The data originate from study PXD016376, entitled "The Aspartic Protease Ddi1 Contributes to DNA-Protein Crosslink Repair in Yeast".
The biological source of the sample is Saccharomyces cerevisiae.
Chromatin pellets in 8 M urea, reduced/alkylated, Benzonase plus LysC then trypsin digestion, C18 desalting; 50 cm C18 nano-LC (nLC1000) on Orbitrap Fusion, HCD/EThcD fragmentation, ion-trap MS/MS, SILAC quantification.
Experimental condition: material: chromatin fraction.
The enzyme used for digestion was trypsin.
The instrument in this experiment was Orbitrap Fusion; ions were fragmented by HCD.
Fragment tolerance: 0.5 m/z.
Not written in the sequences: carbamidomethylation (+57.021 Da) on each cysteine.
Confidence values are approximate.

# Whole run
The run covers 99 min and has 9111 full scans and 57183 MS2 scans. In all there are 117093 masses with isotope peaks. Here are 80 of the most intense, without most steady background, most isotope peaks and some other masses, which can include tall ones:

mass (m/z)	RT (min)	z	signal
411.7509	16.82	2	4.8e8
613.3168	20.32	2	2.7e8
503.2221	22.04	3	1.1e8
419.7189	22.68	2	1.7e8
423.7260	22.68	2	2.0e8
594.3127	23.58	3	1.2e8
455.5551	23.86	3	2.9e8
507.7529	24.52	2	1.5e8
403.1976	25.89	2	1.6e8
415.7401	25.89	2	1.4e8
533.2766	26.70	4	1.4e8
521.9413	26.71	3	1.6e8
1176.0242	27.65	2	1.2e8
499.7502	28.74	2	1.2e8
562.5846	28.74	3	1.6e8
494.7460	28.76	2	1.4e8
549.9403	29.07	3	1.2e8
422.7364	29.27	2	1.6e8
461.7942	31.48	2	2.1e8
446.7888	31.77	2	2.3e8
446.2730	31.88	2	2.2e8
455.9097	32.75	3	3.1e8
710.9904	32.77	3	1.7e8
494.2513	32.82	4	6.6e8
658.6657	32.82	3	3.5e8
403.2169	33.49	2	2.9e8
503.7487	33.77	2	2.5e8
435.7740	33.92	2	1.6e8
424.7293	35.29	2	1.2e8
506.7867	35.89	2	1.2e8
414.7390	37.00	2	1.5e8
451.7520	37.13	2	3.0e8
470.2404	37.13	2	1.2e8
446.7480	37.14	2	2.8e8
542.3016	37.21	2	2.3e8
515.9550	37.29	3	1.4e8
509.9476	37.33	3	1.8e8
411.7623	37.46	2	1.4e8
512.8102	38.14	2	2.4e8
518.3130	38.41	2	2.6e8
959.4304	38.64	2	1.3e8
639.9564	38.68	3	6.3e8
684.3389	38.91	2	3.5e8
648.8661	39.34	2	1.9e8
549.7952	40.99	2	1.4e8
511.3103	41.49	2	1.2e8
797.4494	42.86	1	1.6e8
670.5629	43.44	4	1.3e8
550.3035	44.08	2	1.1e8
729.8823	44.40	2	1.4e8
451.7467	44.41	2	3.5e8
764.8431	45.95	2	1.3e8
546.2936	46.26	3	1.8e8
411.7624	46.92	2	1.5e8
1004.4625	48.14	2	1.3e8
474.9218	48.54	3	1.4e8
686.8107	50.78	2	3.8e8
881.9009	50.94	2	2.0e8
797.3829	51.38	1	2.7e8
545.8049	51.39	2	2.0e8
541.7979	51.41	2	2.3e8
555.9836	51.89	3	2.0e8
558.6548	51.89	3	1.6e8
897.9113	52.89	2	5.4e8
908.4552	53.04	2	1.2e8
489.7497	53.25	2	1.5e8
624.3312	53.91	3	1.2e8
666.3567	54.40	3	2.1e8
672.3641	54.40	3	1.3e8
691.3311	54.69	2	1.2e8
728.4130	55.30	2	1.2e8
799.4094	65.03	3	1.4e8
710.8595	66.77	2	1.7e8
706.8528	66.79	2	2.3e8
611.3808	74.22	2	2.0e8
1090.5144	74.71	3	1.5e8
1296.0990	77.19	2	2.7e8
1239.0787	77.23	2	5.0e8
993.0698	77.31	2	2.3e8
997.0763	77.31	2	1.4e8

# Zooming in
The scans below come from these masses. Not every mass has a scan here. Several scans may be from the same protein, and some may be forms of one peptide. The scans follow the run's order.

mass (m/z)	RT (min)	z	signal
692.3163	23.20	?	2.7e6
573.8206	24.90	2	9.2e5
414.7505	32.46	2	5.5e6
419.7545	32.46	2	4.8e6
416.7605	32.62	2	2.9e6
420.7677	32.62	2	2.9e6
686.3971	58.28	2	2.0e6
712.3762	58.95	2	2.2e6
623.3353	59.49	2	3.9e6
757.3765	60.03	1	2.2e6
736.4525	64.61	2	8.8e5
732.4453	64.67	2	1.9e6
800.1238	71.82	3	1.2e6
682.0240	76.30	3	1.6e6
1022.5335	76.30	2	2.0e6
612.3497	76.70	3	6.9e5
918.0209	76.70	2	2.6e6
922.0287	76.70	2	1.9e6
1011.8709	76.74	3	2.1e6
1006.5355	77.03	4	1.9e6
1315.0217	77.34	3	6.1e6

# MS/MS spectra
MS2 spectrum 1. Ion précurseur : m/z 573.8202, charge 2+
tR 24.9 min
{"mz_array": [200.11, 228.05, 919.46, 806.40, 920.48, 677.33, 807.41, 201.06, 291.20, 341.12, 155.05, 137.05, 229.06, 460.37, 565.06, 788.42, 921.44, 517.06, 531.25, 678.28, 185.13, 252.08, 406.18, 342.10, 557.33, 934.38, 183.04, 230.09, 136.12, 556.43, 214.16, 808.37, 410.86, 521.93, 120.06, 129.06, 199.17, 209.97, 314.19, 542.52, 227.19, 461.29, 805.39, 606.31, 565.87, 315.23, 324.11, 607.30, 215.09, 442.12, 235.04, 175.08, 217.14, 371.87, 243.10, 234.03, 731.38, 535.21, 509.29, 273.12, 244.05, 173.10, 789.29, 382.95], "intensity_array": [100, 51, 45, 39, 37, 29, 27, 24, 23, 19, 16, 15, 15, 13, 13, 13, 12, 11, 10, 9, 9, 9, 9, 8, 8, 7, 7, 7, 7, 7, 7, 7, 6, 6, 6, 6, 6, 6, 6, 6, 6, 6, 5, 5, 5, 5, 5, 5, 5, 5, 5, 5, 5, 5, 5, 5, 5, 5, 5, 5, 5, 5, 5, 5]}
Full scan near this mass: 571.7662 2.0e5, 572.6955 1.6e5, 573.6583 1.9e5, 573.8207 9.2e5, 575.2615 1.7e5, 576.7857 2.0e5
Identified fragments: 155.05 -> y1 +K(+8.01), 291.20 -> y2 +K(+8.01), 406.18 -> y3 +D, 535.21 -> y4 +E, 606.31 -> y5 +A, 677.33 -> y6 +A, 806.40 -> y7 +E, 919.46 -> y8 +I, 460.37 -> y8 2+, 228.05 -> b2 +NL, 341.12 -> b3 +I, 137.05 -> y1-H2O, 273.12 -> y2-H2O, 788.42 -> y7-H2O, 209.97 -> b2-H2O, 324.11 -> b3-NH3, 200.11 -> a2, 442.12 -> a4, 565.06 -> prec-H2O 2+, 678.28 -> y6 13C
Candidate peptides:
* NLIEAAEDK(+8.01)K(+8.01): firm
Protein: eIF-2-alpha kinase activator GCN1 (GCN1, P33892)

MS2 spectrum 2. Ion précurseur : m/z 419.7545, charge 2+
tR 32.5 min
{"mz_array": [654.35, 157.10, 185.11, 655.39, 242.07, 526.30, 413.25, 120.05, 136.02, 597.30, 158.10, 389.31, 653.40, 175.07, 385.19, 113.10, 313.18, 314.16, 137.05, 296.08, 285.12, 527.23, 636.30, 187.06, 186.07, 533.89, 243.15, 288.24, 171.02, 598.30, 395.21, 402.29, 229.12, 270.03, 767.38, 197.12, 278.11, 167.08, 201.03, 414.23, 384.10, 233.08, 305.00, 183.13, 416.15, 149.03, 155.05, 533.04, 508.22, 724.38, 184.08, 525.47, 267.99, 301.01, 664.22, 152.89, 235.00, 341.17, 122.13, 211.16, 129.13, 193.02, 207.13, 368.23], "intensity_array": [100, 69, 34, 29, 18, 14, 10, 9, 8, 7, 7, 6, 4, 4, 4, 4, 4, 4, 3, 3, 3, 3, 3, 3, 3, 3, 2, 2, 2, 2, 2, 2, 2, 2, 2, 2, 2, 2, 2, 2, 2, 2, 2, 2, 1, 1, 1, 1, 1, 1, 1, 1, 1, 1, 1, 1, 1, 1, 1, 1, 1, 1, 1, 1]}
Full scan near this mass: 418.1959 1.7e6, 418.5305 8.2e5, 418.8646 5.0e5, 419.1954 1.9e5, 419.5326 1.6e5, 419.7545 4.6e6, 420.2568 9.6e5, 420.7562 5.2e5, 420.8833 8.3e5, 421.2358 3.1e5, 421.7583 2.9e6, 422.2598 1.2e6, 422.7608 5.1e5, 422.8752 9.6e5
Identified fragments: 314.16 -> y2 +ER(+10.01), 413.25 -> y3 +V, 526.30 -> y4 +L, 597.30 -> y5 +A, 654.35 -> y6 +G, 242.07 -> b3 +ALG, 313.18 -> b4 +A, 395.21 -> y3-H2O, 157.10 -> a2, 185.11 -> y1 or b2, 414.23 -> y3 13C, 527.23 -> y4 13C, 598.30 -> y5 13C, 655.39 -> y6 13C
Candidate peptides:
* ALGALVER(+10.01): firm
Protein: eIF-2-alpha kinase activator GCN1 (GCN1, P33892)

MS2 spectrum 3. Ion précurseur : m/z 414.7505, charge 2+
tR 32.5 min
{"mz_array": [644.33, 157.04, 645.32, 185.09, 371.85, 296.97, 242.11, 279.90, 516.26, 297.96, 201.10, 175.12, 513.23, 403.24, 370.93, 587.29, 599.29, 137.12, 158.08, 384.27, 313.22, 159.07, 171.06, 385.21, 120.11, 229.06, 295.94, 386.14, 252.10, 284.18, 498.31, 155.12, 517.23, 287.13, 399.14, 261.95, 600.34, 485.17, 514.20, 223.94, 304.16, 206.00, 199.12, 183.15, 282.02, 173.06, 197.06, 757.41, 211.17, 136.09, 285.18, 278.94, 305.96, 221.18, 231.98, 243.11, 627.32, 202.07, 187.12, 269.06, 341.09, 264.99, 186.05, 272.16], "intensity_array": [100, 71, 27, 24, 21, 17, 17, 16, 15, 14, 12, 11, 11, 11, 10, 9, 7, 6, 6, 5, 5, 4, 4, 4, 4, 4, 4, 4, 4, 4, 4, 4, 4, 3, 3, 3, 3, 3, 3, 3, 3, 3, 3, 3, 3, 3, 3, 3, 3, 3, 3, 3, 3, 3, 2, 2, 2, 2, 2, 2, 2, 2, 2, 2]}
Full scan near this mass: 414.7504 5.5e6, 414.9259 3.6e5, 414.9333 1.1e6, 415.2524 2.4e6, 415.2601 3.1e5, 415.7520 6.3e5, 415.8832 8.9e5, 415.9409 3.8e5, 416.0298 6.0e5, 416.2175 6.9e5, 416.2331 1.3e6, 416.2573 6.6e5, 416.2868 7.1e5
Compared with scan 2, this peptide measures about 10.01 Da lighter. The peaks in common include that scan's b3 and b4. Shifted by that mass: scan 2's y2 to 304.16, y3 to 403.24, y4 to 516.26, y5 to 587.29, y6 to 644.33.
Identified fragments: 175.12 -> y1 +R, 304.16 -> y2 +E, 403.24 -> y3 +V, 516.26 -> y4 +L, 587.29 -> y5 +A, 644.33 -> y6 +G, 757.41 -> y7 +L, 185.09 -> b2 +AL, 242.11 -> b3 +G, 313.22 -> b4 +A, 287.13 -> y2-NH3, 498.31 -> y4-H2O, 627.32 -> y6-NH3, 157.04 -> a2 or y1-H2O, 517.23 -> y4 13C, 645.32 -> y6 13C
Candidate peptides:
* ALGALVER: firm
Protein: eIF-2-alpha kinase activator GCN1 (GCN1, P33892)

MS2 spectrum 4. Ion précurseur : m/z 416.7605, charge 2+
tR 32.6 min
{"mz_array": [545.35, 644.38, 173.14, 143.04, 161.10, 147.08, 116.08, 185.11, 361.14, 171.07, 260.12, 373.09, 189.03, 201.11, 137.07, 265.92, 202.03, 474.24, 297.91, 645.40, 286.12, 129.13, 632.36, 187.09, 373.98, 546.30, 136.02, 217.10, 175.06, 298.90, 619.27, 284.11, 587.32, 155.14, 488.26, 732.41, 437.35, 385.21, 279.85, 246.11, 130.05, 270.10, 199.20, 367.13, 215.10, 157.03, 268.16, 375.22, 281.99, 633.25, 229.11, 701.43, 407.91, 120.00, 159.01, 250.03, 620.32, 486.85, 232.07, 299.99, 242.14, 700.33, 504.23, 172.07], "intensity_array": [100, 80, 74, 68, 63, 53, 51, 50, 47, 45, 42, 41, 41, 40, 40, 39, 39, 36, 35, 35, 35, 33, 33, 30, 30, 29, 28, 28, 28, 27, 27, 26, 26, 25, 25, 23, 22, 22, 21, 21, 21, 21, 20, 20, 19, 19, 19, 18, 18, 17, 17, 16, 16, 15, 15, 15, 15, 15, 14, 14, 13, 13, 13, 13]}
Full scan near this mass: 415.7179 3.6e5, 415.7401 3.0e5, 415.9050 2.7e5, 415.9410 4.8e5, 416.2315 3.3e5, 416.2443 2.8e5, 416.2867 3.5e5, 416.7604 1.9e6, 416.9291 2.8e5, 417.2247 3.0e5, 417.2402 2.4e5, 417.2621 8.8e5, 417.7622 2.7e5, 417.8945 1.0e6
Identified fragments: 147.08 -> y1 +K, 361.14 -> y3 +TL, 474.24 -> y4 +I, 545.35 -> y5 +A, 644.38 -> y6 +V, 189.03 -> b2 +ST, 242.14 -> y2-H2O, 171.07 -> b2-H2O, 270.10 -> b3-H2O, 161.10 -> a2, 260.12 -> y2 or a3, 407.91 -> prec-H2O 2+, 546.30 -> y5 13C, 645.40 -> y6 13C
Candidate peptides:
* STVAITLK: firm
Protein: eIF-2-alpha kinase activator GCN1 (GCN1, P33892)

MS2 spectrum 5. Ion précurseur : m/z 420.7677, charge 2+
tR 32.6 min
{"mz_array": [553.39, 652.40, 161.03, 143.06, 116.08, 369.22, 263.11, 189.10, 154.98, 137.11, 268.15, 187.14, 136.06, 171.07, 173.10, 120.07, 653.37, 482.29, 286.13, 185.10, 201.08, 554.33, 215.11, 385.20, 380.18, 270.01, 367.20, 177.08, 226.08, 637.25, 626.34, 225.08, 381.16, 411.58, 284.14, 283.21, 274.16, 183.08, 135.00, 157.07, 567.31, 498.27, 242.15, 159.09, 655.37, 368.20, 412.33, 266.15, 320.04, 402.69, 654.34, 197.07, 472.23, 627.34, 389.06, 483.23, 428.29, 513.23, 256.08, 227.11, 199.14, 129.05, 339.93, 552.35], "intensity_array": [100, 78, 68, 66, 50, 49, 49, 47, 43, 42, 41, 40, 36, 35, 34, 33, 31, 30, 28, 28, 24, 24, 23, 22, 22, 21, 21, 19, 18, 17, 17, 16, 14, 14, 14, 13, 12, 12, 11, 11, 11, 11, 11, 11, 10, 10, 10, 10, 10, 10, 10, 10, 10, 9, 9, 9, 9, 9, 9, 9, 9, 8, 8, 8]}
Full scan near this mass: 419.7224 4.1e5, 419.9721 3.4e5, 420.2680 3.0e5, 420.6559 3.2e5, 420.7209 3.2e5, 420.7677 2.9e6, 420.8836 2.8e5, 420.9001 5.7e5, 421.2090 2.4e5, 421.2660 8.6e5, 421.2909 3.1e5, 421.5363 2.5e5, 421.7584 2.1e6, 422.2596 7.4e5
Relative to scan 4, this peptide measures about 8.01 Da heavier. The peaks in common include scan 4's b2. Shifted by that mass: that scan's y1 to 154.98, y3 to 369.22, y4 to 482.29, y5 to 553.39, y6 to 652.40.
Identified fragments: 154.98 -> y1 +K(+8.01), 268.15 -> y2 +L, 369.22 -> y3 +T, 482.29 -> y4 +I, 553.39 -> y5 +A, 652.40 -> y6 +V, 189.10 -> b2 +ST, 472.23 -> b5 +VAI, 137.11 -> y1-H2O, 171.07 -> b2-H2O, 270.01 -> b3-H2O, 161.03 -> a2, 483.23 -> y4 13C, 554.33 -> y5 13C, 653.37 -> y6 13C
Candidate peptides:
* STVAITLK(+8.01): firm
Protein: eIF-2-alpha kinase activator GCN1 (GCN1, P33892)

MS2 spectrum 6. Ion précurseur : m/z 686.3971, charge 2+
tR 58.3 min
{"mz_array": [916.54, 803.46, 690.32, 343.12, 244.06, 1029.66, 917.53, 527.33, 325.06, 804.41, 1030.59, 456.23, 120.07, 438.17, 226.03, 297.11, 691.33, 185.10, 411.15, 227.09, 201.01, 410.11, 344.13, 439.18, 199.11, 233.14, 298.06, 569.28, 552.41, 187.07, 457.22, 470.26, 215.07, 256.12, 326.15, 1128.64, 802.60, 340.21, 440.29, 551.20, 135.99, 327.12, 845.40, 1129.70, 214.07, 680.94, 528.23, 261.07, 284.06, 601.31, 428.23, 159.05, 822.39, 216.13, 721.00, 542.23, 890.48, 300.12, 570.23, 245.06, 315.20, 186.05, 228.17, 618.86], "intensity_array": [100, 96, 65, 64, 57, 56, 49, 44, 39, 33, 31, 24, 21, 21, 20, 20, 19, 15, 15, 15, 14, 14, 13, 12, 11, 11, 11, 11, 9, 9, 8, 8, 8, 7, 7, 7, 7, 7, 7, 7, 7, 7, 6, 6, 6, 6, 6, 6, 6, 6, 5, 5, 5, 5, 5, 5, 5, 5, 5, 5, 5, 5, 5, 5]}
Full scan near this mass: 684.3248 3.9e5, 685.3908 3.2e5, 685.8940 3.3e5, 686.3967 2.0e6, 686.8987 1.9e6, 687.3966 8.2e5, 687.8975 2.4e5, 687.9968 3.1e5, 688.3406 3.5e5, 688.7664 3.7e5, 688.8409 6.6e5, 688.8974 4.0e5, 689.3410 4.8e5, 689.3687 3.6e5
Identified fragments: 185.10 -> y1 +R(+10.01), 256.12 -> y2 +A, 470.26 -> y4 +TL, 527.33 -> y5 +G, 690.32 -> y6 +Y, 803.46 -> y7 +L, 916.54 -> y8 +I, 1029.66 -> y9 +I, 1128.64 -> y10 +V, 244.06 -> b2 +EN, 343.12 -> b3 +V, 456.23 -> b4 +I, 569.28 -> b5 +I, 845.40 -> b7 +LY, 226.03 -> b2-H2O, 325.06 -> b3-H2O, 438.17 -> b4-H2O, 551.20 -> b5-H2O, 552.41 -> b5-NH3, 315.20 -> a3, 428.23 -> a4, 135.99 -> Imm-Y, 457.22 -> b4 13C, 528.23 -> y5 13C, 570.23 -> b5 13C, 691.33 -> y6 13C, 804.41 -> y7 13C, 917.53 -> y8 13C, 1030.59 -> y9 13C, 1129.70 -> y10 13C
Candidate peptides:
* ENVIILYGTLAR(+10.01): firm
Protein: eIF-2-alpha kinase activator GCN1 (GCN1, P33892)

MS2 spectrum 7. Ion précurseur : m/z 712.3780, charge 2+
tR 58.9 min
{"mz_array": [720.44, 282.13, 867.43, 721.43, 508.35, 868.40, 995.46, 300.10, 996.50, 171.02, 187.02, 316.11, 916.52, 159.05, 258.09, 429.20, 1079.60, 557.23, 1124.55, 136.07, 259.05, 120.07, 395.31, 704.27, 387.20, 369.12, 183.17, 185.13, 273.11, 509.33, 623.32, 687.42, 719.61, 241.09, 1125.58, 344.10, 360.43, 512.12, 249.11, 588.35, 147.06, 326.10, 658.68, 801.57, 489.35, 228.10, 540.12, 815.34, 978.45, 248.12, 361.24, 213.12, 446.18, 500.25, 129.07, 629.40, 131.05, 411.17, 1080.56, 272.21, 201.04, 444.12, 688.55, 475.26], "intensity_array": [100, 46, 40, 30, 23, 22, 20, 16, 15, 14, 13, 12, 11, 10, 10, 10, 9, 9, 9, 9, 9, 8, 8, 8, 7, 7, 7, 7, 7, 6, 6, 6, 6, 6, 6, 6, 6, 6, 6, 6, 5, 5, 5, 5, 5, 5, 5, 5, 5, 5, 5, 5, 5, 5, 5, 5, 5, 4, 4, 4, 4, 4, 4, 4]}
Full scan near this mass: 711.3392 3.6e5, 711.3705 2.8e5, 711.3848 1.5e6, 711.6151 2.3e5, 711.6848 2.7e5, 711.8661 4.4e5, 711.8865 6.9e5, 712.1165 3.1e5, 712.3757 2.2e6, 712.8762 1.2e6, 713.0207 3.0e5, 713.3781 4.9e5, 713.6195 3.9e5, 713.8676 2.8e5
Identified fragments: 185.13 -> y1 +R(+10.01), 282.13 -> y2 +P, 395.31 -> y3 +I, 508.35 -> y4 +L, 623.32 -> y5 +D, 720.44 -> y6 +P, 867.43 -> y7 +F, 995.46 -> y8 +Q, 1124.55 -> y9 +E, 171.02 -> b2 +LG, 300.10 -> b3 +E, 429.20 -> b4 +E, 557.23 -> b5 +Q, 704.27 -> b6 +F, 978.45 -> y8-NH3, 411.17 -> b4-H2O, 540.12 -> b5-NH3, 272.21 -> a3, 120.07 -> Imm-F, 509.33 -> y4 13C, 721.43 -> y6 13C, 868.40 -> y7 13C, 996.50 -> y8 13C
Candidate peptides:
* LGEEQFPDLIPR(+10.01): firm
Protein: eIF-2-alpha kinase activator GCN1 (GCN1, P33892)

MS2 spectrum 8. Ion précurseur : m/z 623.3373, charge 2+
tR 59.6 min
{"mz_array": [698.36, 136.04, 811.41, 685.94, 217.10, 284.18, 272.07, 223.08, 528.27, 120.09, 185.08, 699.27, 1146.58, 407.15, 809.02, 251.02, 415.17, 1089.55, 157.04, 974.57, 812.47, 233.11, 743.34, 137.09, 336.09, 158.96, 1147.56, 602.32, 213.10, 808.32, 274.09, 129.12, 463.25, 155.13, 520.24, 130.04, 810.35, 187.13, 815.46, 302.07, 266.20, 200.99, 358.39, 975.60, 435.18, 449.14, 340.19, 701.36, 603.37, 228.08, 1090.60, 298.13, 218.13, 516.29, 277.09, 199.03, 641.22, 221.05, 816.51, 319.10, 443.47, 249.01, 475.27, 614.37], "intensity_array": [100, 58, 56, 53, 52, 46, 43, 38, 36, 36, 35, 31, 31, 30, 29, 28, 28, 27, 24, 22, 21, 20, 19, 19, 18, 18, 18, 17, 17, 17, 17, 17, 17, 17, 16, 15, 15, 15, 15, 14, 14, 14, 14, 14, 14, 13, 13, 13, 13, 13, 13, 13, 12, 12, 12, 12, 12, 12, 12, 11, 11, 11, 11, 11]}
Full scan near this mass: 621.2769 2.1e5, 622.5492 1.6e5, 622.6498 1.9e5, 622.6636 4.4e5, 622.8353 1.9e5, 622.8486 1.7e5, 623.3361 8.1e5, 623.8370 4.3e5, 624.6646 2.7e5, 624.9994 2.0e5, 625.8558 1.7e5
Identified fragments: 155.13 -> y1 +K(+8.01), 284.18 -> y2 +E, 415.17 -> y3 +M, 528.27 -> y4 +L, 641.22 -> y5 +I, 698.36 -> y6 +G, 811.41 -> y7 +L, 974.57 -> y8 +Y, 1089.55 -> y9 +D, 1146.58 -> y10 +G, 157.04 -> b2 +VG, 272.07 -> b3 +D, 435.18 -> b4 +Y, 129.12 -> a2, 407.15 -> a4, 520.24 -> a5, 614.37 -> prec-H2O 2+, 136.04 -> Imm-Y, 699.27 -> y6 13C, 812.47 -> y7 13C, 975.60 -> y8 13C, 1090.60 -> y9 13C, 1147.56 -> y10 13C
Candidate peptides:
* VGDYLGILMEK(+8.01): firm
Protein: eIF-2-alpha kinase activator GCN1 (GCN1, P33892)

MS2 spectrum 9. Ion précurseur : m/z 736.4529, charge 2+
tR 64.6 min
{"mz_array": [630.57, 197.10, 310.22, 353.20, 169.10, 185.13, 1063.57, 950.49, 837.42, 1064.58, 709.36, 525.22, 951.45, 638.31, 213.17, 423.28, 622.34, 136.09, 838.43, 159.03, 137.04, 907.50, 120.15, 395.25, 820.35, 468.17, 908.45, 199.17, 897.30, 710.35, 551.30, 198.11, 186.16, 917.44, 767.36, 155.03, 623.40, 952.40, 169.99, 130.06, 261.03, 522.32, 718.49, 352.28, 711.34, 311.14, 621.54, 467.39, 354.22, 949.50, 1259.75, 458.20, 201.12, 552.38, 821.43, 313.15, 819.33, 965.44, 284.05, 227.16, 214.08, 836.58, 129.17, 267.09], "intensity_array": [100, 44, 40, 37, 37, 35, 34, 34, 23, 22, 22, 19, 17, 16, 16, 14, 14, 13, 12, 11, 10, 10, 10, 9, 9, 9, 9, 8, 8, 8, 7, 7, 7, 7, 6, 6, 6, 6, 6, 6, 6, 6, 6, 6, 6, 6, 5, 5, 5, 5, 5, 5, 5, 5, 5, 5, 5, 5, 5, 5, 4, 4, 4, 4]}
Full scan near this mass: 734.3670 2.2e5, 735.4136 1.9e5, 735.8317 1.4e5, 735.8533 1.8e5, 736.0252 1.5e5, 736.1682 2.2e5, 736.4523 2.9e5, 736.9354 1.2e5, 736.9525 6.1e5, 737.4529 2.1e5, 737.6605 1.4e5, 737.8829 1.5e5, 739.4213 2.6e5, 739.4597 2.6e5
Identified fragments: 155.03 -> y1 +K(+8.01), 353.20 -> y3 +PT, 468.17 -> y4 +D, 525.22 -> y5 +G, 638.31 -> y6 +I, 709.36 -> y7 +A, 837.42 -> y8 +Q, 950.49 -> y9 +L, 1063.57 -> y10 +L, 1259.75 -> y12 +PV, 630.57 -> y12 2+, 213.17 -> b2 +LV, 310.22 -> b3 +P, 522.32 -> b5 +VL, 819.33 -> y8-H2O, 820.35 -> y8-NH3, 185.13 -> a2, 354.22 -> y3 13C, 710.35 -> y7 13C, 821.43 -> y8-NH3 13C, 838.43 -> y8 13C, 951.45 -> y9 13C, 1064.58 -> y10 13C
Candidate peptides:
* LVPVLLQAIGDPTK(+8.01): firm
Protein: eIF-2-alpha kinase activator GCN1 (GCN1, P33892)

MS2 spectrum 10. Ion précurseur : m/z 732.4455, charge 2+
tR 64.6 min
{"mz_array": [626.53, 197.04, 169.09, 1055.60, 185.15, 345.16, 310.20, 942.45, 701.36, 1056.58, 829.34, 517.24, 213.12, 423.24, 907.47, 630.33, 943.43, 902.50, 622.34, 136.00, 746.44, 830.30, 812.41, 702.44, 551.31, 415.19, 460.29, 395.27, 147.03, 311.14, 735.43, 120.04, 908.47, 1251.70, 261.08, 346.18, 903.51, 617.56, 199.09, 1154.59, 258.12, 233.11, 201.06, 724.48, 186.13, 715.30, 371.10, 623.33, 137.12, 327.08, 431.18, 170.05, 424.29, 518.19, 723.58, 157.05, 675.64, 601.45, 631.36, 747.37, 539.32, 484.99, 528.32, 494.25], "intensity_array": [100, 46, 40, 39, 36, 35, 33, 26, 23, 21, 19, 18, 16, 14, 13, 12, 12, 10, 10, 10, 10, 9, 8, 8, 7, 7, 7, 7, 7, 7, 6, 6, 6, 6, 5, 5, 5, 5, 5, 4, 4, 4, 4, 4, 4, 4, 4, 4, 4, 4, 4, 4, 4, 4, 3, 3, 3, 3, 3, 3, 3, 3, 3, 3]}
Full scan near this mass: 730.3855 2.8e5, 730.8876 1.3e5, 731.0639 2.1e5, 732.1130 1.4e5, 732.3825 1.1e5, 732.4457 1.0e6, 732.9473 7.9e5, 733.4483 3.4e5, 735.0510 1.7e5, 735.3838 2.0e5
Relative to scan 9, the neutral mass is about 8.01 Da lighter. Shared peaks include that scan's b2 and b3. Moved by the same mass: that scan's y1 to 147.03, y3 to 345.16, y4 to 460.29, y5 to 517.24, y6 to 630.33.
Identified fragments: 147.03 -> y1 +K, 345.16 -> y3 +PT, 460.29 -> y4 +D, 517.24 -> y5 +G, 630.33 -> y6 +I, 701.36 -> y7 +A, 829.34 -> y8 +Q, 415.19 -> y8 2+, 942.45 -> y9 +L, 1055.60 -> y10 +L, 528.32 -> y10 2+, 1154.59 -> y11 +V, 1251.70 -> y12 +P, 626.53 -> y12 2+, 213.12 -> b2 +LV, 310.20 -> b3 +P, 812.41 -> y8-NH3, 746.44 -> b7-NH3, 185.15 -> a2, 494.25 -> a5, 723.58 -> prec-H2O 2+, 518.19 -> y5 13C, 631.36 -> y6 13C, 702.44 -> y7 13C, 747.37 -> b7-NH3 13C, 830.30 -> y8 13C, 943.43 -> y9 13C, 1056.58 -> y10 13C
Candidate peptides:
* LVPVLLQAIGDPTK: firm
Protein: eIF-2-alpha kinase activator GCN1 (GCN1, P33892)

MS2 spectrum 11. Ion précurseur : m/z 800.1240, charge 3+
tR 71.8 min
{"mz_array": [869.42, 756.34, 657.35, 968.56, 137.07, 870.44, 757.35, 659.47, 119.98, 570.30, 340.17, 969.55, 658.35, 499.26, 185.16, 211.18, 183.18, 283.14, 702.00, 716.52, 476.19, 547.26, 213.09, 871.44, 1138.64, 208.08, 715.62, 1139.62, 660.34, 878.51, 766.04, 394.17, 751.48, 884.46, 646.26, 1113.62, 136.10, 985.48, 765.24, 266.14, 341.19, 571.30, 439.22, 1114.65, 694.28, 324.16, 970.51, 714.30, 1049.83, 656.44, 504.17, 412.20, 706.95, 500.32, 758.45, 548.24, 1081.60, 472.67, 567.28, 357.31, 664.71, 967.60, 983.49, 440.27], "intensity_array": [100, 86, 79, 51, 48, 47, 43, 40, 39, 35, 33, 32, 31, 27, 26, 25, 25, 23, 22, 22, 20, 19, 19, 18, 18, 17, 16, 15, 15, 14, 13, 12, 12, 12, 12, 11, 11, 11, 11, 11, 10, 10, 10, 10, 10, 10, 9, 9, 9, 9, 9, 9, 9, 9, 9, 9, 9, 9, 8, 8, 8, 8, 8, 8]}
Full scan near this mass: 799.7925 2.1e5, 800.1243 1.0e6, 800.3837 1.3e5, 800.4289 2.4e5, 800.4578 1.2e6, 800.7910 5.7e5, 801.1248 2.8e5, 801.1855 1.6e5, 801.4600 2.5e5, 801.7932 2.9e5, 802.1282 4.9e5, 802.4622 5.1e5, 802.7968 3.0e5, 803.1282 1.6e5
Identified fragments: 283.14 -> y2 +QK(+8.01), 412.20 -> y3 +E, 499.26 -> y4 +S, 570.30 -> y5 +A, 657.35 -> y6 +S, 756.34 -> y7 +V, 869.42 -> y8 +L, 968.56 -> y9 +V, 1081.60 -> y10 +L, 1138.64 -> y11 +G, 208.08 -> b2 +AK(+8.01), 547.26 -> b5 +PLE, 1113.62 -> b10, 659.47 -> b12 2+ +FG, 137.07 -> y1-H2O, 266.14 -> y2-NH3, 394.17 -> y3-H2O, 967.60 -> b9-H2O, 765.24 -> y14 2+ or b14 2+, 119.98 -> Imm-F, 500.32 -> y4 13C, 548.24 -> b5 13C, 571.30 -> y5 13C, 658.35 -> y6 13C, 969.55 -> y9 13C, 1114.65 -> b10 13C, 1139.62 -> y11 13C
Candidate peptides:
* AK(+8.01)PLEPILDQFGLVLVSASEQK(+8.01): firm
Protein: eIF-2-alpha kinase activator GCN1 (GCN1, P33892)

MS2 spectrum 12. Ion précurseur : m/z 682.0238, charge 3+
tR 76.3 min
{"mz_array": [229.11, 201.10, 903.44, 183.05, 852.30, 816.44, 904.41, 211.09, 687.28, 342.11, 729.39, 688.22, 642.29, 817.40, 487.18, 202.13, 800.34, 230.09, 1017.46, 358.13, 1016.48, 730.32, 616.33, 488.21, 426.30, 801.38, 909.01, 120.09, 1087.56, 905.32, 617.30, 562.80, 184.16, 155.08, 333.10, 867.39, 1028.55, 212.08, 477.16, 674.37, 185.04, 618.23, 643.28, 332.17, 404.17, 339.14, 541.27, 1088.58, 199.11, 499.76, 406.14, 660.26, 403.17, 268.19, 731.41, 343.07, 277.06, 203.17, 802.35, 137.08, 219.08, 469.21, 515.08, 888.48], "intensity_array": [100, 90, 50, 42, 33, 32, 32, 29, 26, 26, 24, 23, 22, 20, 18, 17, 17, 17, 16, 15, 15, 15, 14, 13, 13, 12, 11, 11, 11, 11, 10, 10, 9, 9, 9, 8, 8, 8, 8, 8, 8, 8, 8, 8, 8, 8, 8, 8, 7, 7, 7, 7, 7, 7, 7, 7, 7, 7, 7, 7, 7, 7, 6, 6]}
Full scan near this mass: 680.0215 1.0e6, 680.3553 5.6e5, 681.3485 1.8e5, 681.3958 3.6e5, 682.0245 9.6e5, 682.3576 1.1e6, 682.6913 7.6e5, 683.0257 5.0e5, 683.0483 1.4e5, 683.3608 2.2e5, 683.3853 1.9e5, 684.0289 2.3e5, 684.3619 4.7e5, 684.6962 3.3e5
Identified fragments: 155.08 -> y1 +K(+8.01), 268.19 -> y2 +L, 339.14 -> y3 +A, 426.30 -> y4 +S, 541.27 -> y5 +D, 642.29 -> y6 +T, 729.39 -> y7 +S, 816.44 -> y8 +S, 903.44 -> y9 +S, 1016.48 -> y10 +L, 1087.56 -> y11 +A, 852.30 -> y16 2+, 229.11 -> b2 +DL, 342.11 -> b3 +I, 1028.55 -> b9, 137.08 -> y1-H2O, 499.76 -> y10-H2O 2+, 211.09 -> b2-H2O, 201.10 -> a2, 120.09 -> Imm-F, 643.28 -> y6 13C, 730.32 -> y7 13C, 817.40 -> y8 13C, 904.41 -> y9 13C, 1088.58 -> y11 13C
Candidate peptides:
* DLIPIFEEALSSSTDSALK(+8.01): firm
Protein: eIF-2-alpha kinase activator GCN1 (GCN1, P33892)

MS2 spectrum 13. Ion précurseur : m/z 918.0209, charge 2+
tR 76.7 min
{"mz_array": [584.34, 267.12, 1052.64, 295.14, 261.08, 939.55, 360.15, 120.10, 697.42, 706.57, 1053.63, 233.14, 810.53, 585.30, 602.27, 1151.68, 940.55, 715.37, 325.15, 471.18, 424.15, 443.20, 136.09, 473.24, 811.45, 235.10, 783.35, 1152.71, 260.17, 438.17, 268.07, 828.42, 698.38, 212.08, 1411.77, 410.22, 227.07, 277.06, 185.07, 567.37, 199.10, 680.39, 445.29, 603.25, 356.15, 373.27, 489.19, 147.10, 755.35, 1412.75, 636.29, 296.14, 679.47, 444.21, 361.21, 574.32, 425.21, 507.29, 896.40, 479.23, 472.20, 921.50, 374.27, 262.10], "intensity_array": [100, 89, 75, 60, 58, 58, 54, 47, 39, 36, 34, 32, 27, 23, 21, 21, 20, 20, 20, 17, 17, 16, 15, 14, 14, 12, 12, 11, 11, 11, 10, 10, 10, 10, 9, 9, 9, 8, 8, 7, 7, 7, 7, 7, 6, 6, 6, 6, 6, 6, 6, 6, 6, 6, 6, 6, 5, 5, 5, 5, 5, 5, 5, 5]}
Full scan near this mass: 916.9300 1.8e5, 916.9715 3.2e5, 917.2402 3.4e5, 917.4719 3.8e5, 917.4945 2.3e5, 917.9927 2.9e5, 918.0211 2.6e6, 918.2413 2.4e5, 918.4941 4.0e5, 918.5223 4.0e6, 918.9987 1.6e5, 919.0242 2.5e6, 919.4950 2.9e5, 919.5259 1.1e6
Identified fragments: 147.10 -> y1 +K, 260.17 -> y2 +L, 373.27 -> y3 +I, 584.34 -> y5 +PN, 697.42 -> y6 +L, 810.53 -> y7 +I, 939.55 -> y8 +E, 1052.64 -> y9 +I, 1151.68 -> y10 +V, 1411.77 -> y12 +PY, 706.57 -> y12 2+, 295.14 -> b2 +FF, 424.15 -> b3 +E, 783.35 -> b6 +PYV, 896.40 -> b7 +I, 356.15 -> y3-NH3, 679.47 -> y6-H2O, 680.39 -> y6-NH3, 921.50 -> y8-H2O, 277.06 -> b2-H2O, 267.12 -> a2, 755.35 -> a6, 136.09 -> Imm-Y, 425.21 -> b3 13C, 585.30 -> y5 13C, 698.38 -> y6 13C, 811.45 -> y7 13C, 940.55 -> y8 13C, 1053.63 -> y9 13C, 1152.71 -> y10 13C, 1412.75 -> y12 13C
Candidate peptides:
* FFEPYVIEILPNILK: firm
Protein: eIF-2-alpha kinase activator GCN1 (GCN1, P33892)

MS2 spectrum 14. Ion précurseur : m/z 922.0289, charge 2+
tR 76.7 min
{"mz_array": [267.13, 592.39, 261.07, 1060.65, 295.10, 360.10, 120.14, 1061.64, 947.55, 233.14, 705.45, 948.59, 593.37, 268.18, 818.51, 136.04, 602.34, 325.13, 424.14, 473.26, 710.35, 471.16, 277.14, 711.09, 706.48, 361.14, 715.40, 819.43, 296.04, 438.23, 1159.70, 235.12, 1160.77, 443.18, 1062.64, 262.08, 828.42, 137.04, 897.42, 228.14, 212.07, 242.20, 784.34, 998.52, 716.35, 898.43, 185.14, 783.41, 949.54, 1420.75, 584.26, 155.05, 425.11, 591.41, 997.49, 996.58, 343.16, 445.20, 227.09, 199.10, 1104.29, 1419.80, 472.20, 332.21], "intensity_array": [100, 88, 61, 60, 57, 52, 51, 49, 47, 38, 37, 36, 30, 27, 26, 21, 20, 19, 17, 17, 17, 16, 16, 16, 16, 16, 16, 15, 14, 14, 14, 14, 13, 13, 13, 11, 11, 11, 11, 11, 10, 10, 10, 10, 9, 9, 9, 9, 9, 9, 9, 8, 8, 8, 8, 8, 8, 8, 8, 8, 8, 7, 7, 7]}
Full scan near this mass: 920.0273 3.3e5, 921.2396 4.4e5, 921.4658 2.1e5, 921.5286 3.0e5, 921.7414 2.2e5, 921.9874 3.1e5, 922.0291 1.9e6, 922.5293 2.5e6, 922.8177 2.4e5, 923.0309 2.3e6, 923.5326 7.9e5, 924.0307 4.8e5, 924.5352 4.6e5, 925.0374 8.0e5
Against scan 13, this peptide measures about 8.02 Da heavier. The peaks in common include scan 13's b2, b3 and b6. Moved by the same mass: scan 13's y1 to 155.05, y2 to 268.18, y5 to 592.39, y6 to 705.45, y7 to 818.51.
Identified fragments: 155.05 -> y1 +K(+8.01), 268.18 -> y2 +L, 592.39 -> y5 +PNI, 705.45 -> y6 +L, 818.51 -> y7 +I, 947.55 -> y8 +E, 1060.65 -> y9 +I, 1159.70 -> y10 +V, 1419.80 -> y12 +PY, 710.35 -> y12 2+, 295.10 -> b2 +FF, 424.14 -> b3 +E, 783.41 -> b6 +PYV, 277.14 -> b2-H2O, 267.13 -> a2, 997.49 -> a8, 136.04 -> Imm-Y, 593.37 -> y5 13C, 706.48 -> y6 13C, 819.43 -> y7 13C, 948.59 -> y8 13C, 1061.64 -> y9 13C
Candidate peptides:
* FFEPYVIEILPNILK(+8.01): firm
Protein: eIF-2-alpha kinase activator GCN1 (GCN1, P33892)

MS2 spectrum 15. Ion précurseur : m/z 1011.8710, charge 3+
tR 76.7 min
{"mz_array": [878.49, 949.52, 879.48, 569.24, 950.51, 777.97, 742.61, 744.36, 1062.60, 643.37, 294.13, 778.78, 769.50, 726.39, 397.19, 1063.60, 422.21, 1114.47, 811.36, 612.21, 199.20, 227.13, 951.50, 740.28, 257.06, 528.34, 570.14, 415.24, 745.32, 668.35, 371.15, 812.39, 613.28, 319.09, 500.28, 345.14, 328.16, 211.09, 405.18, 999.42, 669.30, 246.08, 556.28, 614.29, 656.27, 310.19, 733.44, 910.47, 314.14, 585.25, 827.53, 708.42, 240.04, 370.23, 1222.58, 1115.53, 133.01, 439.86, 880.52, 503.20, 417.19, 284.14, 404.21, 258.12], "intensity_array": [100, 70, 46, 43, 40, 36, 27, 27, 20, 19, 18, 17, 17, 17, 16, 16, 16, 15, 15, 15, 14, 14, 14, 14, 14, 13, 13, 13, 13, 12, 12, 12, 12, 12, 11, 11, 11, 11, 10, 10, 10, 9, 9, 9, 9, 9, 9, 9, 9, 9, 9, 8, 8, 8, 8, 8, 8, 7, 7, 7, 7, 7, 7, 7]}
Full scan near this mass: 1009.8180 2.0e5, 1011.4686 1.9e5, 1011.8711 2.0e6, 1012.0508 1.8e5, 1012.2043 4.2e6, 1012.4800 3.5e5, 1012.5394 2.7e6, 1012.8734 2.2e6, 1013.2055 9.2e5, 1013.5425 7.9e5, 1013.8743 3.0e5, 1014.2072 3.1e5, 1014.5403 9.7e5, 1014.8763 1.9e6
Identified fragments: 294.13 -> y2 +FK, 422.21 -> y3 +Q, 569.24 -> y4 +F, 668.35 -> y5 +V, 878.49 -> y7 +PL, 439.86 -> y7 2+, 949.52 -> y8 +A, 1062.60 -> y9 +I, 1222.58 -> y10 +C, 227.13 -> b2 +LL, 314.14 -> b3 +S, 415.24 -> b4 +T, 528.34 -> b5 +L, 643.37 -> b6 +D, 744.36 -> b7 +T, 999.42 -> b10 +PSA, 1114.47 -> b11 +D, 742.61 -> b14 2+ +IQQ, 777.97 -> b15 2+ +A, 827.53 -> b16 2+ +V, 404.21 -> y3-H2O, 405.18 -> y3-NH3, 397.19 -> b4-H2O, 726.39 -> b7-H2O, 910.47 -> b9-H2O, 733.44 -> b14-H2O 2+, 500.28 -> a5 or b10 2+, 570.14 -> y4 13C, 745.32 -> b7 13C, 879.48 -> y7 13C, 950.51 -> y8 13C, 1063.60 -> y9 13C, 1115.53 -> b11 13C
Candidate peptides:
* LLSTLDTPSADIQQAVSACIAPLVFQFK: firm
Protein: eIF-2-alpha kinase activator GCN1 (GCN1, P33892)

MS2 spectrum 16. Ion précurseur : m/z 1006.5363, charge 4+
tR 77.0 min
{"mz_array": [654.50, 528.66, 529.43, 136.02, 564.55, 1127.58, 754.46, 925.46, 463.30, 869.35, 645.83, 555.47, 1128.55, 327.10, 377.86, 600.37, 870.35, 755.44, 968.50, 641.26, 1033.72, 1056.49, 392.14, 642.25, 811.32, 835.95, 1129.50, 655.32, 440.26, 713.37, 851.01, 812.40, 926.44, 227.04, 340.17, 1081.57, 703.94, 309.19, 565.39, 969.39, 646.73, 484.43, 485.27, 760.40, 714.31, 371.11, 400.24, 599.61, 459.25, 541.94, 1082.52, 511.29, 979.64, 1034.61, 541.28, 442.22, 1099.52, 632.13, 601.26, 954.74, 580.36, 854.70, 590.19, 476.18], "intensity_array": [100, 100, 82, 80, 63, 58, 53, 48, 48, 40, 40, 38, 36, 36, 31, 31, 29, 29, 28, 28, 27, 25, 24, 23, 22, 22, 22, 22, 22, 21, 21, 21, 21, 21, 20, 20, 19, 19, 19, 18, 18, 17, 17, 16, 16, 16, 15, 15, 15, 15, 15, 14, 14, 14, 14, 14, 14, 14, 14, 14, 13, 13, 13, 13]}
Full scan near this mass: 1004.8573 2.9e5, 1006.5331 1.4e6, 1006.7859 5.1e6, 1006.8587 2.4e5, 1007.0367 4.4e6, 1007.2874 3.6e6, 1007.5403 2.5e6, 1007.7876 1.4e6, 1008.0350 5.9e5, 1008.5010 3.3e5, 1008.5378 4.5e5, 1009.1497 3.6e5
Identified fragments: 371.11 -> y3 +SHK, 600.37 -> y5 +ND, 713.37 -> y6 +L, 869.35 -> y8 +GV, 968.50 -> y9 +V, 1081.57 -> y10 +I, 541.28 -> y10 2+, 703.94 -> y13 2+ +VPE, 854.70 -> y16 2+ +STI, 954.74 -> y18 2+ +SL, 835.95 -> y24 3+, 400.24 -> b4, 641.26 -> b6 +QL, 754.46 -> b7 +L, 377.86 -> b7 2+, 811.32 -> b8 +G, 925.46 -> b9 +N, 463.30 -> b9 2+, 1056.49 -> b10 +M, 528.66 -> b10 2+, 1127.58 -> b11 +A, 564.55 -> b11 2+, 645.83 -> b12 2+ +Y, 979.64 -> b18 2+, 511.29 -> b5-NH3, 1099.52 -> a11, 1033.72 -> y20 2+ or y29 3+, 136.02 -> Imm-Y, 601.26 -> y5 13C, 755.44 -> b7 13C, 926.44 -> b9 13C, 969.39 -> y9 13C, 1082.52 -> y10 13C, 1128.55 -> b11 13C
Candidate peptides:
* RGSVQLLGNMAYLDPTQLSASLSTIVPEIVGVLNDSHK: firm
Protein: eIF-2-alpha kinase activator GCN1 (GCN1, P33892)

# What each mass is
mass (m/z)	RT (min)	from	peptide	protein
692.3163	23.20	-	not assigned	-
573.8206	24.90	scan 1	NLIEAAEDK(+8.01)K(+8.01)	GCN1
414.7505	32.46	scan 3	ALGALVER	GCN1
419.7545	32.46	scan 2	ALGALVER(+10.01)	GCN1
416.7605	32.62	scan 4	STVAITLK	GCN1
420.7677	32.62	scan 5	STVAITLK(+8.01)	GCN1
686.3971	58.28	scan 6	ENVIILYGTLAR(+10.01)	GCN1
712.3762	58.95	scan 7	LGEEQFPDLIPR(+10.01)	GCN1
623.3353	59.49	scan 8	VGDYLGILMEK(+8.01)	GCN1
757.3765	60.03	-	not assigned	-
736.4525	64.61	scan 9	LVPVLLQAIGDPTK(+8.01)	GCN1
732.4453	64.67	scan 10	LVPVLLQAIGDPTK	GCN1
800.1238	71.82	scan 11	AK(+8.01)PLEPILDQFGLVLVSASEQK(+8.01)	GCN1
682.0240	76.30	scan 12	DLIPIFEEALSSSTDSALK(+8.01)	GCN1
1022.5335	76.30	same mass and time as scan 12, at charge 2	DLIPIFEEALSSSTDSALK(+8.01)	GCN1
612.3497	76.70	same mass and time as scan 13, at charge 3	FFEPYVIEILPNILK	GCN1
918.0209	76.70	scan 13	FFEPYVIEILPNILK	GCN1
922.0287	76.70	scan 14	FFEPYVIEILPNILK(+8.01)	GCN1
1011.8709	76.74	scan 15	LLSTLDTPSADIQQAVSACIAPLVFQFK	GCN1
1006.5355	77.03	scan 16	RGSVQLLGNMAYLDPTQLSASLSTIVPEIVGVLNDSHK	GCN1
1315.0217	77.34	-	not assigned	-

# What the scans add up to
- Scans 1, 2, 3, 4, 5, 6, 7, 8, 9, 10, 11, 12, 13, 14, 15 and 16: 12 peptides of eIF-2-alpha kinase activator GCN1 (GCN1, P33892). These scans cover residues 1157-1178, 1185-1192, 1247-1277, 1293-1320, 1323-1333, 1371-1380, 1402-1416, 1465-1502, 1527-1540 and 1630-1649 of its 2672 residues.